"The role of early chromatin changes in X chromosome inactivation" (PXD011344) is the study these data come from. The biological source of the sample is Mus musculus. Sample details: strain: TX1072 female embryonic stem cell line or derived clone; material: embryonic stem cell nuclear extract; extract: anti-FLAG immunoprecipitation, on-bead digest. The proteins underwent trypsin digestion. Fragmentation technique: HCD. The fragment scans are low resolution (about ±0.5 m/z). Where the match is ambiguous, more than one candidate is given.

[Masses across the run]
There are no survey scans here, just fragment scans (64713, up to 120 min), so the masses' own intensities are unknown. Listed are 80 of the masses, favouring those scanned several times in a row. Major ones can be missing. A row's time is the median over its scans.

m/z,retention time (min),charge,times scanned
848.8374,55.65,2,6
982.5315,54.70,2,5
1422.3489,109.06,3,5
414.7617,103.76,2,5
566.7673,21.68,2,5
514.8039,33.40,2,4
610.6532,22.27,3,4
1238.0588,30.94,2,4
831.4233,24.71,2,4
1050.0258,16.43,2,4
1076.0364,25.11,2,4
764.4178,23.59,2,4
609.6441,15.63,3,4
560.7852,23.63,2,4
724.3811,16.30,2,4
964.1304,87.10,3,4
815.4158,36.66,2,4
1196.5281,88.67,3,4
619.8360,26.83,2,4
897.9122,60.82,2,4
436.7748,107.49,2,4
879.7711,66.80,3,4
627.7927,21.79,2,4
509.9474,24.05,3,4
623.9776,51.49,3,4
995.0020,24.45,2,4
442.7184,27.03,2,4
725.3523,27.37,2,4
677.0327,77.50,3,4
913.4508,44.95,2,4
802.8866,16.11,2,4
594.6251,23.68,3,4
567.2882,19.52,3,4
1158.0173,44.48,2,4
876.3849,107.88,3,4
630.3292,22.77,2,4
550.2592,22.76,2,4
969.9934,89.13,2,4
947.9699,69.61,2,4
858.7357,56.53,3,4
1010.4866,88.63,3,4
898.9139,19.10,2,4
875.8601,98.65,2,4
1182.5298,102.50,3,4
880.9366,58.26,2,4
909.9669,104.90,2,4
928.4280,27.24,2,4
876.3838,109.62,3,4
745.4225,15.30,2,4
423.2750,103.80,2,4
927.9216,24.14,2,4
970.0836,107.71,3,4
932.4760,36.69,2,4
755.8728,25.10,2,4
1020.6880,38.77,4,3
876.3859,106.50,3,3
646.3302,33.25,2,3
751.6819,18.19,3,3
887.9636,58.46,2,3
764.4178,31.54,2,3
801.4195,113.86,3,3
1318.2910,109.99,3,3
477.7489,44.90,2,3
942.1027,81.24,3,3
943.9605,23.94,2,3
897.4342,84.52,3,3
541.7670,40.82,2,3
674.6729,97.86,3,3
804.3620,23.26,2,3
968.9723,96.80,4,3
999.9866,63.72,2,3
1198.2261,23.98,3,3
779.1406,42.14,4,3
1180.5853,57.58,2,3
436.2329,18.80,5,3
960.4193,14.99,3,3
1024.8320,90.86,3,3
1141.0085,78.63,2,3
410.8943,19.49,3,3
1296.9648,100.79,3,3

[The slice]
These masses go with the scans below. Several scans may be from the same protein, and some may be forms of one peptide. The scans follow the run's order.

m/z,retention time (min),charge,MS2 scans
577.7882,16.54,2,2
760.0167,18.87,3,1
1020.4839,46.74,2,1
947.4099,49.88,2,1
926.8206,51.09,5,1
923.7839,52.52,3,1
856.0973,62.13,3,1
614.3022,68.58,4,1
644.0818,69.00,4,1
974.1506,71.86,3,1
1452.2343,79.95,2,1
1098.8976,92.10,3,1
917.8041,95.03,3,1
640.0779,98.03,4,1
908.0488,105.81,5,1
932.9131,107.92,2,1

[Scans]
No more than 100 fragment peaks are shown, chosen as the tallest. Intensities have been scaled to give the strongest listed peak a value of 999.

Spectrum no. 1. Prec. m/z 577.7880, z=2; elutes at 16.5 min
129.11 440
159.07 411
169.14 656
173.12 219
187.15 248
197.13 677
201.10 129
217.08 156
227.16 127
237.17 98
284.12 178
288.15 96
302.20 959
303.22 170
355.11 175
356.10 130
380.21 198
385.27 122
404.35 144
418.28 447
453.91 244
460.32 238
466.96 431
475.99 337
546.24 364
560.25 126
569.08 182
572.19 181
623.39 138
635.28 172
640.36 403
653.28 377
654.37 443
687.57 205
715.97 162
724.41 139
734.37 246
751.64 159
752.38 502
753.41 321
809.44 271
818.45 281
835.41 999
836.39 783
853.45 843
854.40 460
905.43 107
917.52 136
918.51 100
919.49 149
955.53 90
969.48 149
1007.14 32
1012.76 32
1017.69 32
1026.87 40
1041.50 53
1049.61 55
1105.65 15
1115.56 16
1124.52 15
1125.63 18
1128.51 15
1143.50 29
Top hit: ELHSGEVTPVS - 0.99
Source protein: Isoform 2 of Dystrobrevin beta (Dtnb, O70585-2)
Annotation: 187.15 -> y2-H2O, 284.12 -> y3-H2O, 302.20 -> y3, 380.21 -> b3, 385.27 -> y4-H2O, 475.99 -> b9++, 569.08 -> p-H2O++, 635.28 -> b6-H2O, 653.28 -> b6, 724.41 -> a7, 734.37 -> b7-H2O, 752.38 -> b7, 835.41 -> b8-H2O, 853.45 -> b8, 854.40 -> b8 isotope, 1049.61 -> b10

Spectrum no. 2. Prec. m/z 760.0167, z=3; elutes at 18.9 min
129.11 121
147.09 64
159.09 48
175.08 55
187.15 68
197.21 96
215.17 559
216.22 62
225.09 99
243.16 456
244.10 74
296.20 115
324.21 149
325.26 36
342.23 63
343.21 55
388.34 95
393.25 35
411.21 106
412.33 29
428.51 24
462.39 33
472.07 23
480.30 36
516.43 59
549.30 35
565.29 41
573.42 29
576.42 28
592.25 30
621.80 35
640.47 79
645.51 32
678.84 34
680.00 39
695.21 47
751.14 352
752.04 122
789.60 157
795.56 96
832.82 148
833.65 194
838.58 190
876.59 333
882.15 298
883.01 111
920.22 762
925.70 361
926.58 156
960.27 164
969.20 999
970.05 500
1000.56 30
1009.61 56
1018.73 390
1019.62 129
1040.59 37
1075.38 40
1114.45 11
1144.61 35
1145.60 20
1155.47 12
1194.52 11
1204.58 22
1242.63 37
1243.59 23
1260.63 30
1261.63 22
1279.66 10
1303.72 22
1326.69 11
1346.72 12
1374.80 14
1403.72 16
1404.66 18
Top hit: no confident match

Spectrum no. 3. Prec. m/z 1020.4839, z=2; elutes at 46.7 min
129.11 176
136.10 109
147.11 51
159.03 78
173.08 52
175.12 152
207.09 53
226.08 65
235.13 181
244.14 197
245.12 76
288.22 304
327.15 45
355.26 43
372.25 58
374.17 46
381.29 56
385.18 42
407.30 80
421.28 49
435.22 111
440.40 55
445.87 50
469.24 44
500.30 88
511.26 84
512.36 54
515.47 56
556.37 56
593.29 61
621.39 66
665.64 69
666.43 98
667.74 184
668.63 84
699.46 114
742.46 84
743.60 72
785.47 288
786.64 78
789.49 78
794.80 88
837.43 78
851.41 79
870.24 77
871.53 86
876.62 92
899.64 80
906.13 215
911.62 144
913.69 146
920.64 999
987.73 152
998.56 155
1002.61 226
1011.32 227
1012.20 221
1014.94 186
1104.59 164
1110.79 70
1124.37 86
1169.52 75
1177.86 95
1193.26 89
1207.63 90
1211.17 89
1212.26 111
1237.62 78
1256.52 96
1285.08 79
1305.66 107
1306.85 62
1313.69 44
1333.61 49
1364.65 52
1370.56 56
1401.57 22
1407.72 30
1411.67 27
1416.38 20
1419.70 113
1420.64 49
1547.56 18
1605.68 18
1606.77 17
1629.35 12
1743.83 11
Top hit: SLPHWNSQSSMPSTPDLR - 0.99
Source protein: FERM domain-containing protein 4A (Frmd4a, Q8BIE6)
Annotation: 159.03 -> W immonium, 173.08 -> a2, 175.12 -> y1, 288.22 -> y2, 385.18 -> y3-H2O, 407.30 -> a4, 435.22 -> b4, 500.30 -> y4, 593.29 -> a5, 621.39 -> b5, 785.47 -> y7, 786.64 -> y7 isotope, 911.62 -> y16-H2O++, 920.64 -> y16++, 1011.32 -> p-H2O++, 1237.62 -> b11-H2O, 1305.66 -> y12, 1306.85 -> y12 isotope, 1401.57 -> y13-H2O, 1411.67 -> a13, 1419.70 -> y13, 1420.64 -> y13 isotope, 1605.68 -> y14, 1606.77 -> y14 isotope

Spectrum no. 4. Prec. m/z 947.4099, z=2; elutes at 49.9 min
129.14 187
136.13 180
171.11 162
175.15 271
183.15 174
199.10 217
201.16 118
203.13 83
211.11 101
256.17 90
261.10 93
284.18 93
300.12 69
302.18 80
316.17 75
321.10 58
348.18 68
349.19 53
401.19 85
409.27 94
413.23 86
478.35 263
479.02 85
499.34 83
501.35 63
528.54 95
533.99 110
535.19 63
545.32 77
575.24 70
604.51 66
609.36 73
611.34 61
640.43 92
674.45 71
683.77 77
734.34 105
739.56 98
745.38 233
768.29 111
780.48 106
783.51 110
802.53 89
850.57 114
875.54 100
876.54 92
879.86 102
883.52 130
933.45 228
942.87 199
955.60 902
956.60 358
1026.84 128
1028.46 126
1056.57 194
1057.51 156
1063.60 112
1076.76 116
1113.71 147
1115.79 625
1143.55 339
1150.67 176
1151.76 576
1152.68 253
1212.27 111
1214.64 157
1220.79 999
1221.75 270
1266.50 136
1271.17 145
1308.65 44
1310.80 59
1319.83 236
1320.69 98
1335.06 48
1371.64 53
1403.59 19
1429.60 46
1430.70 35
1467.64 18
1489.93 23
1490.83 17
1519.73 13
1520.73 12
Top hit: SITYYDSMGGINNEACR - 0.99
Source protein: Sentrin-specific protease 1 (Senp1, P59110)
Annotation: 136.13 -> Y immonium, 175.15 -> y1, 183.15 -> b2-H2O, 201.16 -> b2, 261.10 -> y2-NH3, 284.18 -> b3-H2O, 302.18 -> b3, 478.35 -> y4, 575.24 -> y5-NH3, 611.34 -> b5-NH3, 802.53 -> a7 or y7-NH3, 933.45 -> y9, 1151.76 -> y11, 1152.68 -> y11 isotope, 1266.50 -> y12, 1429.60 -> y13, 1430.70 -> y13 isotope

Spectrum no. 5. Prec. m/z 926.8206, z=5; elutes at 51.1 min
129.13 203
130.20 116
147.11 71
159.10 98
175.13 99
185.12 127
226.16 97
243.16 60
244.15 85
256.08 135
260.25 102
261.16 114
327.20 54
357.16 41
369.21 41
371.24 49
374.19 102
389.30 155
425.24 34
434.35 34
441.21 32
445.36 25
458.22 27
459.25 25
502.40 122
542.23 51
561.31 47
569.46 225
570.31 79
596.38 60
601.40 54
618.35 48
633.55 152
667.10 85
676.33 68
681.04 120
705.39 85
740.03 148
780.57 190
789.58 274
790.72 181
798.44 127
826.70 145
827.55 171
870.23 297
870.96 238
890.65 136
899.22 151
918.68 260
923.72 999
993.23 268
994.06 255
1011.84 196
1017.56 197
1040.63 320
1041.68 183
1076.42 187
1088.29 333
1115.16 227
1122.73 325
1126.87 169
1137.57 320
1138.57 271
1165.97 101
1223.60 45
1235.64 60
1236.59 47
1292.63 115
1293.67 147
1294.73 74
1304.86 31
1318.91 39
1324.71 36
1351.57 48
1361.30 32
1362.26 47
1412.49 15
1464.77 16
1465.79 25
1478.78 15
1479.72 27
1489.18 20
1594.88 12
Top hit: FNEDRDFQGNHFDQYEEGHLEIEQ(+0.98)ASLDKPIESDNIGHR - 0.70 / FNEDRDFQGNHFDQ(+0.98)YEEGHLEIEQASLDKPIESDNIGHR - 0.05
Same sequence; the site is what is uncertain.
Source protein: G patch domain-containing protein 8 (Gpatch8, A2A6A1), if the peptide is right
Annotation (top candidate): 175.13 -> y1, 185.12 -> y3++, 244.15 -> b2-H2O, 369.21 -> y3, 374.19 -> b3-NH3, 389.30 -> b6++, 569.46 -> y10++, 596.38 -> y5, 633.55 -> y11++, 681.04 -> b11++, 789.58 -> b19+++, 798.44 -> y7, 826.70 -> y15++, 870.23 -> b21+++, 1017.56 -> b25+++, 1040.63 -> y9, 1041.68 -> y9 isotope, 1076.42 -> y19++, 1115.16 -> b18++, 1122.73 -> b28+++, 1137.57 -> y10, 1138.57 -> y10 isotope, 1223.60 -> b10, 1304.86 -> b21++, 1361.30 -> b22++, 1479.72 -> a12

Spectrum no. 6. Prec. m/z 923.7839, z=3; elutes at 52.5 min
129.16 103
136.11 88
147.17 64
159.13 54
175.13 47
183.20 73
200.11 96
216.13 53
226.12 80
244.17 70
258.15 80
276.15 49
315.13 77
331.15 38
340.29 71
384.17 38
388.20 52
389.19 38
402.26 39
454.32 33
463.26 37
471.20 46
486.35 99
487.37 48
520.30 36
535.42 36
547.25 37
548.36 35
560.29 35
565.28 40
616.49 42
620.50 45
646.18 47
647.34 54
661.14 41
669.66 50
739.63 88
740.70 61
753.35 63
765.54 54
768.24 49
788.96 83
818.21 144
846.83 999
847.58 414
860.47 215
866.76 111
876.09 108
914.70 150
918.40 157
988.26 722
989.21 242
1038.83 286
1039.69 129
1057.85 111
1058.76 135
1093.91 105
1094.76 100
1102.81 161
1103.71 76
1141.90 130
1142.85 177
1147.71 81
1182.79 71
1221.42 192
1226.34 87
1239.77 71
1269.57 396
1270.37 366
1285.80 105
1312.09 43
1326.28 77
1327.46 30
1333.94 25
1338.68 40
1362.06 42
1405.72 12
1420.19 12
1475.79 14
Top hit: AQDSYQTPQN(+0.98)PSIVPRPSELYYSK - 0.75 / AQDSYQTPQ(+0.98)NPSIVPRPSELYYSK - 0.15 / AQDSYQ(+0.98)TPQNPSIVPRPSELYYSK - 0.10
Same sequence; the site is what is uncertain.
Source protein: Serine/threonine-protein kinase SMG1 (Smg1, Q8BKX6)
Annotation (top candidate): 129.16 -> y1-H2O, 136.11 -> Y immonium, 147.17 -> y1, 200.11 -> b2, 216.13 -> y2-H2O, 315.13 -> b3, 384.17 -> b4-H2O, 402.26 -> b4, 547.25 -> b5-H2O, 560.29 -> y4, 565.28 -> b5, 620.50 -> y10++, 818.21 -> y14++, 876.09 -> y15++, 988.26 -> y17++, 1038.83 -> y18++, 1142.85 -> y9, 1239.77 -> y10, 1285.80 -> y22++, 1312.09 -> b23++, 1338.68 -> y11

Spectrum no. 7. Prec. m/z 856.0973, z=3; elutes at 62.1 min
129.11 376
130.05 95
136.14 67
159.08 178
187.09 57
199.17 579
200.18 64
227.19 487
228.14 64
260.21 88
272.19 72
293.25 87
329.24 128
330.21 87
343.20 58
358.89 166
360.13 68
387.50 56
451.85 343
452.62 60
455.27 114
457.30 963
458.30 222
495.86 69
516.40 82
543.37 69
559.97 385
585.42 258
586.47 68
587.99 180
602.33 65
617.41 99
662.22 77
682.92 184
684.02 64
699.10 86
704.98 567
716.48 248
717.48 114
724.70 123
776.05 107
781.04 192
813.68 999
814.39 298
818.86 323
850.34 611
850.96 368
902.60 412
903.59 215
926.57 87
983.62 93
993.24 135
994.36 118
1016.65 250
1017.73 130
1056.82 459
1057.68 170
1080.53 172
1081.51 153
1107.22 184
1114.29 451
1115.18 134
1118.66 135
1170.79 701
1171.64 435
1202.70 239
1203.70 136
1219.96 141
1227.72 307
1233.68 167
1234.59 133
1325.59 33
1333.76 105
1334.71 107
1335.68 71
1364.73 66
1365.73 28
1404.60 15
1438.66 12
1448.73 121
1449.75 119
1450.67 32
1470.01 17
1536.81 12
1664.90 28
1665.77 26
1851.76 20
Top hit: ILIDIREYWMDSEGEMKPGRK - 0.99
Source protein: Activated RNA polymerase II transcriptional coactivator p15 (Sub1, P11031)
Annotation: 129.11 -> y1-H2O, 136.14 -> Y immonium, 159.08 -> W immonium, 199.17 -> a2, 227.19 -> b2, 293.25 -> y5++, 343.20 -> y3-NH3, 358.89 -> y6++, 451.85 -> y8++, 455.27 -> b4, 457.30 -> y4, 458.30 -> y4 isotope, 516.40 -> y9++, 559.97 -> y10++, 585.42 -> y5, 586.47 -> y5 isotope, 602.33 -> b9++, 617.41 -> y11++, 682.92 -> y12++, 704.98 -> y17+++, 716.48 -> y6, 717.48 -> y6 isotope, 724.70 -> b11++ or b6, 776.05 -> y13++, 781.04 -> y19+++, 818.86 -> y20+++, 850.34 -> p-H2O+++, 902.60 -> y8, 903.59 -> y8 isotope, 1016.65 -> b8, 1017.73 -> b8 isotope, 1056.82 -> y17++, 1114.29 -> y18++, 1118.66 -> y10, 1170.79 -> y19++, 1202.70 -> b9, 1203.70 -> b9 isotope, 1233.68 -> y11, 1234.59 -> y11 isotope, 1333.76 -> b10, 1334.71 -> b10 isotope, 1364.73 -> y12, 1365.73 -> y12 isotope, 1448.73 -> b11, 1449.75 -> b11 isotope, 1664.90 -> b13, 1665.77 -> b13 isotope

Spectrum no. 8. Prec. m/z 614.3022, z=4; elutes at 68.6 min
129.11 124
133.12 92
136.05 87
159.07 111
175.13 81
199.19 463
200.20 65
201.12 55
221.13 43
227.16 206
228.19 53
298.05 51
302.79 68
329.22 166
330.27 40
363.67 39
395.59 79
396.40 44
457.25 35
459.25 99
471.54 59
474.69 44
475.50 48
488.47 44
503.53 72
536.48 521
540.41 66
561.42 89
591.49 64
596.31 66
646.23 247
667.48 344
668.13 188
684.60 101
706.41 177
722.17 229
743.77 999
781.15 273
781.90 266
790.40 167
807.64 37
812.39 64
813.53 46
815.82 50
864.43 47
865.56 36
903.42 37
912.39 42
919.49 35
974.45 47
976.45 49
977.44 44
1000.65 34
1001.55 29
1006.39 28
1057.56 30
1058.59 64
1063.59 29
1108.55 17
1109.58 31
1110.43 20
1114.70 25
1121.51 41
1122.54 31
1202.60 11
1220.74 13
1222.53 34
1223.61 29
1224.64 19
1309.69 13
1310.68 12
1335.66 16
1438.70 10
Against scan 7, this peptide measures about 112.09 Da lighter. The peaks in common include that scan's b2 and b9. Moved by the same mass, divided by the ion's charge: scan 7's y6++ to 302.79 (y5++ here), y8 to 790.40 (y7 here), y10 to 1006.39 (y9 here), y11 to 1121.51 (y10 here), y11++ to 561.42 (y10++ here).
Top hit: ILIDIREYWMDSEGEM(+15.99)KPGR - 0.99
Source protein: Activated RNA polymerase II transcriptional coactivator p15 (Sub1, P11031)
Annotation: 136.05 -> Y immonium, 159.07 -> W immonium, 175.13 -> y1, 199.19 -> a2, 227.16 -> b2, 302.79 -> y5++, 329.22 -> y3, 457.25 -> y4, 540.41 -> a5, 561.42 -> y10++, 667.48 -> b10++ or y16+++, 706.41 -> b6-H2O, 743.77 -> y18+++, 781.15 -> y19+++, 790.40 -> y7, 919.49 -> y8, 1000.65 -> y16++, 1006.39 -> y9, 1063.59 -> b17++, 1114.70 -> y18++, 1121.51 -> y10, 1122.54 -> y10 isotope, 1202.60 -> b9, 1438.70 -> y12

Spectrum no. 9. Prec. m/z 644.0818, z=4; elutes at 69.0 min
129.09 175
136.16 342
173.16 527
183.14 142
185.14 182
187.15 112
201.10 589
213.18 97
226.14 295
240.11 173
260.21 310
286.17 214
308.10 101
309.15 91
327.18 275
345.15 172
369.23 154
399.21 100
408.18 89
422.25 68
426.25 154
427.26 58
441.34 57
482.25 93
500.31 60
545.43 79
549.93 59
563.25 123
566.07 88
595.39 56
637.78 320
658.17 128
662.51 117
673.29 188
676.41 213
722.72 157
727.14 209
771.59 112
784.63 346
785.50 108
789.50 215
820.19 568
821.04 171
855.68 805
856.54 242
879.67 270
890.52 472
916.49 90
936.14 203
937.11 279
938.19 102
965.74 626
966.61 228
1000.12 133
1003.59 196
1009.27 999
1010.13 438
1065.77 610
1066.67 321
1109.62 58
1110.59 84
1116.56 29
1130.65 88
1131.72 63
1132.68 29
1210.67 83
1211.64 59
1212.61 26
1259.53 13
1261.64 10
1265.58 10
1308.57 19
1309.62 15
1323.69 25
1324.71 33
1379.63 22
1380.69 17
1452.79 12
Top hit: GSVTVLSGYAADEITHCIRPQDIK - 0.99
Source protein: RNA demethylase ALKBH5 (Alkbh5, Q3TSG4)
Annotation: 129.09 -> y1-H2O, 136.16 -> Y immonium, 173.16 -> b4++, 226.14 -> b3-H2O, 260.21 -> y2, 327.18 -> b4-H2O, 345.15 -> b4, 426.25 -> b5-H2O, 427.26 -> b5-H2O isotope, 662.51 -> y11++, 727.14 -> y12++, 784.63 -> y13++, 820.19 -> y14++, 855.68 -> y15++, 937.11 -> y16++, 965.74 -> y17++, 1000.12 -> y18-H2O++, 1009.27 -> y18++, 1065.77 -> y19++, 1109.62 -> y9, 1210.67 -> y10, 1211.64 -> y10 isotope, 1323.69 -> y11, 1452.79 -> y12

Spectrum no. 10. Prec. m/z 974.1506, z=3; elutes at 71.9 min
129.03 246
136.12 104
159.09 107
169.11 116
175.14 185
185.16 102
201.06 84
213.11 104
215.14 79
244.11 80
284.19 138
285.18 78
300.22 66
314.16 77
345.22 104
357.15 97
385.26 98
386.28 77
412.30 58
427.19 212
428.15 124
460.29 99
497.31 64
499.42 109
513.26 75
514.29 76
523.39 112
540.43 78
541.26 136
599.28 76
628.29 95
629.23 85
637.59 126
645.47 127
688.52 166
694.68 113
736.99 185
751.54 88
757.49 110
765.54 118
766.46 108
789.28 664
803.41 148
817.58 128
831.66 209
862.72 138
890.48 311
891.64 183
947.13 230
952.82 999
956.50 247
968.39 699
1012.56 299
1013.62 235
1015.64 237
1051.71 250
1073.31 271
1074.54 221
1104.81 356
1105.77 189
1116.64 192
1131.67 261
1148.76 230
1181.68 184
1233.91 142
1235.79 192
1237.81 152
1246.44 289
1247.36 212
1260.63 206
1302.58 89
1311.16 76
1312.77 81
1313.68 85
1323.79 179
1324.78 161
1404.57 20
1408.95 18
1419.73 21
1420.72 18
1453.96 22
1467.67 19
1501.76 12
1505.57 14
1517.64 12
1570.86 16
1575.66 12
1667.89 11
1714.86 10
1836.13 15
Top hit: KGISLNM(+15.99)EQWSQ(+0.98)LKEQISDIDDAVR - 0.55 / KGISLNM(+15.99)EQWSQLKEQISDIDDAVR picked at isotope +1 - 0.15 / KGISLNM(+15.99)EQ(+0.98)WSQLKEQISDIDDAVR - 0.15 / KGISLN(+0.98)M(+15.99)EQWSQLKEQISDIDDAVR - 0.10
Source protein: Activated RNA polymerase II transcriptional coactivator p15 (Sub1, P11031)
Annotation (top candidate): 159.09 -> W immonium, 169.11 -> b2-NH3, 175.14 -> y1, 345.22 -> y3, 460.29 -> y4, 499.42 -> b5, 688.52 -> y6, 751.54 -> y13++, 803.41 -> y7, 890.48 -> y8, 891.64 -> y8 isotope, 952.82 -> y16++, 968.39 -> p-H2O+++, 1131.67 -> y10, 1260.63 -> y11, 1419.73 -> b12, 1420.72 -> b12 isotope, 1501.76 -> y13

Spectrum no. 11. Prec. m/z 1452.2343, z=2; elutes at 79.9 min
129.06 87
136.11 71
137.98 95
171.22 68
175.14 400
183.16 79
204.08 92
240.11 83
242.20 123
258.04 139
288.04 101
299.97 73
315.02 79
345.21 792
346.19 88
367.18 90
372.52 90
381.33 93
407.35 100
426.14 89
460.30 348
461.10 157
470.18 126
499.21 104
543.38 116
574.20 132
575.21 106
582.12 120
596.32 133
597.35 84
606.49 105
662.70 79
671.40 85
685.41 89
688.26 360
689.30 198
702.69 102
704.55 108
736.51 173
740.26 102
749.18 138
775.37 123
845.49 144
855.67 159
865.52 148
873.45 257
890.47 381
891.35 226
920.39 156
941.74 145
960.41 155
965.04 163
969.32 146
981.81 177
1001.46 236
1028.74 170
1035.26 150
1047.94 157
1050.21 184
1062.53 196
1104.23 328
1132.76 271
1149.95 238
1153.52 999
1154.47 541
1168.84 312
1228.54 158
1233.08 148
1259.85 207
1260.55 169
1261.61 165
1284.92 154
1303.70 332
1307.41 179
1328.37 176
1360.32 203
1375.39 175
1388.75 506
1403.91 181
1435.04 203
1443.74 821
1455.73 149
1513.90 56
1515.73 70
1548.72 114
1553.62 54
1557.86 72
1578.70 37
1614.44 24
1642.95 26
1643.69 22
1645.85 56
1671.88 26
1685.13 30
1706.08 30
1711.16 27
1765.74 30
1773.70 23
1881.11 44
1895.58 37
Top hit: KGISLNMEQWSQLKEQISDIDDAVR - 0.99
Source protein: Activated RNA polymerase II transcriptional coactivator p15 (Sub1, P11031)
Annotation: 175.14 -> y1, 345.21 -> y3, 460.30 -> y4, 499.21 -> b5, 596.32 -> b6-NH3, 671.40 -> y6-NH3, 688.26 -> y6, 689.30 -> y6 isotope, 845.49 -> a8, 873.45 -> b8, 890.47 -> y8, 891.35 -> y8 isotope, 1001.46 -> b9, 1259.85 -> y21++, 1260.55 -> y11, 1261.61 -> y11 isotope, 1388.75 -> y12, 1515.73 -> b13

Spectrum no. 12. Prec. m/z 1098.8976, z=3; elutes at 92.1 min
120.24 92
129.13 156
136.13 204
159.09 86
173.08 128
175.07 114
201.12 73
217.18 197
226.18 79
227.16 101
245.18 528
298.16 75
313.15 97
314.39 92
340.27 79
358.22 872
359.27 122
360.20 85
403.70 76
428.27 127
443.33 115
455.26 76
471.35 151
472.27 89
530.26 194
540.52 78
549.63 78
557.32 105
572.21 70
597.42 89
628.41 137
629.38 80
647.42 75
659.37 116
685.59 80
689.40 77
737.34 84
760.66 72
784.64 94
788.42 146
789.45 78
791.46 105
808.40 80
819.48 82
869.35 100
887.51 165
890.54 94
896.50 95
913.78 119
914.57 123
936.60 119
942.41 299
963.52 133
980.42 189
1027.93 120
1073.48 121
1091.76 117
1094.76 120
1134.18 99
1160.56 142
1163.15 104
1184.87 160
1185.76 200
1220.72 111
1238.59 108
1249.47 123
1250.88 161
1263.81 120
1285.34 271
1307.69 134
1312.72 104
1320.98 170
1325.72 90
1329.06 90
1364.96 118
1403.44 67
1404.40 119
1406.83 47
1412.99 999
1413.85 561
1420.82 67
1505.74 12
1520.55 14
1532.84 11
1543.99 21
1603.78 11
Top hit: MLLLPSAAEGQGTAITHALTSASSVCQVEPVGR - 0.99
Source protein: DnaJ homolog subfamily C member 2 (Dnajc2, P54103)
Annotation: 175.07 -> y1, 217.18 -> a2, 227.16 -> b2-H2O, 245.18 -> b2, 313.15 -> y3-H2O, 340.27 -> b3-H2O, 358.22 -> b3, 359.27 -> b3 isotope, 428.27 -> y4, 443.33 -> a4, 471.35 -> b4, 557.32 -> y5, 887.51 -> y8, 942.41 -> y29+++, 1073.48 -> y10, 1160.56 -> y11, 1285.34 -> y26++, 1312.72 -> a14, 1320.98 -> y27++, 1412.99 -> y29++, 1532.84 -> y15, 1603.78 -> y16

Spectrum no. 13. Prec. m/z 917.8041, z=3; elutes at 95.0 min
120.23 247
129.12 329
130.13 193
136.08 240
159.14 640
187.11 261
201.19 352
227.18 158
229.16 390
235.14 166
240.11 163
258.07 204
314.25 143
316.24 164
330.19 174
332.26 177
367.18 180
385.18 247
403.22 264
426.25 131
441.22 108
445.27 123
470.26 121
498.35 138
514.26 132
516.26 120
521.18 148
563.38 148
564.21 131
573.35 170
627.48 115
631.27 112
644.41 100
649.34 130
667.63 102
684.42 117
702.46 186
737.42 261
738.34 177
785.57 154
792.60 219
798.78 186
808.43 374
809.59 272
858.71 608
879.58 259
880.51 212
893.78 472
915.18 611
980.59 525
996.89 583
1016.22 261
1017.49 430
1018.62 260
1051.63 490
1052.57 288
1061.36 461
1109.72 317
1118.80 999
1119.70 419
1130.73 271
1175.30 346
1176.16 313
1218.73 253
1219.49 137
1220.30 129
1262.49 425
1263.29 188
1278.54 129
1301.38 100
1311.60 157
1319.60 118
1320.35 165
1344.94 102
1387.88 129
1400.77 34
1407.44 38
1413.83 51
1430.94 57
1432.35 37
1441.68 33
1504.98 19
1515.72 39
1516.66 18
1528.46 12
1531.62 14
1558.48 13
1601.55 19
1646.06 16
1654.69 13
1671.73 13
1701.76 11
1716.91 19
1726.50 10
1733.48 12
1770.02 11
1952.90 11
Top hit: LDSSLDEYLSLQEQLTDVEKLQGK - 0.99
Source protein: Serine/threonine-protein kinase SMG1 (Smg1, Q8BKX6)
Annotation: 129.12 -> y1-H2O, 136.08 -> Y immonium, 187.11 -> y2-NH3, 201.19 -> a2, 229.16 -> b2, 314.25 -> y3-H2O, 316.24 -> b3, 332.26 -> y3, 385.18 -> b4-H2O, 403.22 -> b4, 445.27 -> y4, 498.35 -> b5-H2O, 516.26 -> b5, 573.35 -> y5, 631.27 -> b6, 684.42 -> y6-H2O, 702.46 -> y6, 858.71 -> y15++, 915.18 -> y16++, 996.89 -> y17++, 1017.49 -> y9, 1018.62 -> y9 isotope, 1061.36 -> y18++, 1109.72 -> y19-H2O++, 1118.80 -> y19++, 1130.73 -> y10, 1175.30 -> y20++, 1218.73 -> y21++ or b11-H2O, 1262.49 -> y22++, 1319.60 -> y23++, 1387.88 -> y12, 1515.72 -> y13, 1516.66 -> y13 isotope

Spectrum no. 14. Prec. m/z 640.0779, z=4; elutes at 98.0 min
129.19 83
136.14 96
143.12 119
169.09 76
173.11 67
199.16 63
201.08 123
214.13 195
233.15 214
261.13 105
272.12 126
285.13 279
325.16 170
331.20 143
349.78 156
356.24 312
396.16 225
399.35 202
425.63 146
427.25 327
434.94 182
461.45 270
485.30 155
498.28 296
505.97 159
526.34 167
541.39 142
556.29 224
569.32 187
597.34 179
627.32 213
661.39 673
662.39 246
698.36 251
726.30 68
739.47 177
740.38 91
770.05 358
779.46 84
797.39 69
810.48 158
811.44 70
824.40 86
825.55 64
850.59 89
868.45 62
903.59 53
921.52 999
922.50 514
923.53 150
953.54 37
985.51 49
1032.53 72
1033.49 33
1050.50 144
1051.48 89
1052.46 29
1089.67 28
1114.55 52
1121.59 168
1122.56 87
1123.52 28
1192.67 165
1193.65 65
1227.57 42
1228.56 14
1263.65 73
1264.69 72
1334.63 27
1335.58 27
Top hit: EAAAAAAAAVAAAAAAAAAAEPYPASGTTK - 0.99
Source protein: RNA demethylase ALKBH5 (Alkbh5, Q3TSG4)
Annotation: 129.19 -> y1-H2O, 136.14 -> Y immonium, 173.11 -> a2, 201.08 -> b2, 272.12 -> b3, 325.16 -> b4-H2O, 331.20 -> y3-H2O or y7++, 349.78 -> b9++, 396.16 -> b5-H2O, 399.35 -> b10++, 434.94 -> b11++, 461.45 -> y9++, 485.30 -> b6, 505.97 -> b13++, 541.39 -> b14++, 556.29 -> b7, 627.32 -> b8, 661.39 -> y7, 662.39 -> y7 isotope, 698.36 -> b9, 779.46 -> b10-H2O, 797.39 -> b10, 824.40 -> y8, 868.45 -> b11, 903.59 -> y9-H2O, 921.52 -> y9, 922.50 -> y9 isotope, 1032.53 -> y10-H2O, 1050.50 -> y10, 1051.48 -> y10 isotope, 1121.59 -> y11, 1122.56 -> y11 isotope, 1192.67 -> y12, 1193.65 -> y12 isotope, 1263.65 -> y13, 1264.69 -> y13 isotope, 1334.63 -> y14, 1335.58 -> y14 isotope

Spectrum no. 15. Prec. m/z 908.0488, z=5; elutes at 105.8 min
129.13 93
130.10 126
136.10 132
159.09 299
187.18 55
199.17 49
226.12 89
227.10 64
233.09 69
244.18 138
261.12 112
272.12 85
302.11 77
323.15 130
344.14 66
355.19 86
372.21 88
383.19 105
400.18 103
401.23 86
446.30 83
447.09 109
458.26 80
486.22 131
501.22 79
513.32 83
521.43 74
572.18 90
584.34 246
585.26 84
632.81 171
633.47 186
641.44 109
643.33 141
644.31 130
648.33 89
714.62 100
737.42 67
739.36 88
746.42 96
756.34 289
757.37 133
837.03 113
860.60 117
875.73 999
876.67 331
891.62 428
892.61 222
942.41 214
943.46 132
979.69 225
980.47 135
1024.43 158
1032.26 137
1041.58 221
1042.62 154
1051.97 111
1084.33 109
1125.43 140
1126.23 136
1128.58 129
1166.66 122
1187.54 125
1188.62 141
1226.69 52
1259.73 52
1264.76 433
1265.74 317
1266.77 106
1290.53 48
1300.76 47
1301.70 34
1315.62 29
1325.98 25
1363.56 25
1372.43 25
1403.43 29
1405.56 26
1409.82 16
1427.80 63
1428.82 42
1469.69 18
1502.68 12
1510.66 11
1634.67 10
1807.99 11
Top hit: QDGVLQDWVIDDCIGNWWRPNFEPPQYPYIPAHITKPK - 0.99
Source protein: Cleavage and polyadenylation specificity factor subunit 5 (Nudt21, Q9CQF3)
Annotation: 129.13 -> y1-H2O, 130.10 -> y1-NH3, 136.10 -> Y immonium, 159.09 -> W immonium, 226.12 -> b2-H2O or y2-H2O, 244.18 -> y2, 355.19 -> y3-NH3, 372.21 -> y3 or a4, 383.19 -> b4-NH3, 400.18 -> b4, 446.30 -> y8++, 513.32 -> b5, 521.43 -> b9++, 584.34 -> y10++, 632.81 -> y11++, 641.44 -> b6, 714.62 -> y12++, 739.36 -> b7-NH3, 746.42 -> y19+++, 756.34 -> b7, 757.37 -> b7 isotope, 860.60 -> y21+++, 875.73 -> y15++, 891.62 -> y8, 892.61 -> y8 isotope, 942.41 -> b8, 943.46 -> b8 isotope, 979.69 -> y24+++ or b17++, 1024.43 -> b9-NH3, 1041.58 -> b9, 1042.62 -> b9 isotope, 1128.58 -> y28+++, 1188.62 -> y20-NH3++ or y20-H2O++, 1264.76 -> y11, 1265.74 -> y11 isotope, 1290.53 -> y21++, 1409.82 -> y12-H2O, 1427.80 -> y12, 1428.82 -> y12 isotope, 1469.69 -> b13-H2O

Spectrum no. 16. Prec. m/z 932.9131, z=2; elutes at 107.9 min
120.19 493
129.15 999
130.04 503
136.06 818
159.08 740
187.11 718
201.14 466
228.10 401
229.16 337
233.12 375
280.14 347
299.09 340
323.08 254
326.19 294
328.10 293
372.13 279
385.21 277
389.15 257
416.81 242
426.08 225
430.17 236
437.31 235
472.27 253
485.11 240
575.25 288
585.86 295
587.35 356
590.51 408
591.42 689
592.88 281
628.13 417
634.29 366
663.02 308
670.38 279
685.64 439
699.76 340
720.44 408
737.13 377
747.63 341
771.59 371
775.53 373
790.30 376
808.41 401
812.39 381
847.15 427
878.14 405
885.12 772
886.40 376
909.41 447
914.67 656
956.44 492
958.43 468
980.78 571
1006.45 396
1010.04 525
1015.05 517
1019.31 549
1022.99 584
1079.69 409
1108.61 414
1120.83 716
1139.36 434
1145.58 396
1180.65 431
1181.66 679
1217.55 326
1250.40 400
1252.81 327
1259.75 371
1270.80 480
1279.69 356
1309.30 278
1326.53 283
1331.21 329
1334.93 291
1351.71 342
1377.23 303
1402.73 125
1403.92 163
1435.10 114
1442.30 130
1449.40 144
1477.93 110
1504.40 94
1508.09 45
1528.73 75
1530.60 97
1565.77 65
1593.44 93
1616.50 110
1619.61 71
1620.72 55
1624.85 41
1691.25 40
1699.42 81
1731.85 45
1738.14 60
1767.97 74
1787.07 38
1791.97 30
Top hit: not identified

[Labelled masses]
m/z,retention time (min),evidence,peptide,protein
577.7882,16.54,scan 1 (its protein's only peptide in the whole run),ELHSGEVTPVS,Dtnb (rests on one peptide)
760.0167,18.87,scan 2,unassigned,-
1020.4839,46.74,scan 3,SLPHWNSQSSMPSTPDLR,Frmd4a
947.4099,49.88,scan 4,SITYYDSMGGINNEACR,Senp1
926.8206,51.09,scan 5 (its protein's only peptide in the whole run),FNEDRDFQGNHFDQYEEGHLEIEQ(+0.98)ASLDKPIESDNIGHR (uncertain),"Gpatch8, if the peptide is right (rests on one peptide)"
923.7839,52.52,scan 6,AQDSYQTPQN(+0.98)PSIVPRPSELYYSK (site uncertain),Smg1
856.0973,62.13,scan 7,ILIDIREYWMDSEGEMKPGRK,Sub1
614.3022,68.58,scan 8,ILIDIREYWMDSEGEM(+15.99)KPGR,Sub1
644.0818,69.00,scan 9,GSVTVLSGYAADEITHCIRPQDIK,Alkbh5
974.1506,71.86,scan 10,KGISLNM(+15.99)EQWSQ(+0.98)LKEQISDIDDAVR (modification uncertain),Sub1
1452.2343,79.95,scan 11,KGISLNMEQWSQLKEQISDIDDAVR,Sub1
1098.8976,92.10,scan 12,MLLLPSAAEGQGTAITHALTSASSVCQVEPVGR,Dnajc2
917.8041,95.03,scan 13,LDSSLDEYLSLQEQLTDVEKLQGK,Smg1
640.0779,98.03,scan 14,EAAAAAAAAVAAAAAAAAAAEPYPASGTTK,Alkbh5
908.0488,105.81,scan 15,QDGVLQDWVIDDCIGNWWRPNFEPPQYPYIPAHITKPK,Nudt21
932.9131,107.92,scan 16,unassigned,-

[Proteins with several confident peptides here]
- Scans 6 and 13: 2 peptides of Serine/threonine-protein kinase SMG1 (Smg1, Q8BKX6). These scans cover residues 2231-2254 and 2486-2509 of its 3658 residues.
- Scans 7, 8, 10 and 11: 3 peptides of Activated RNA polymerase II transcriptional coactivator p15 (Sub1, P11031). These scans cover residues 81-125 of its 127 residues.
- Scans 9 and 14: 2 peptides of RNA demethylase ALKBH5 (Alkbh5, Q3TSG4). These scans cover residues 29-58 and 252-275 of its 395 residues.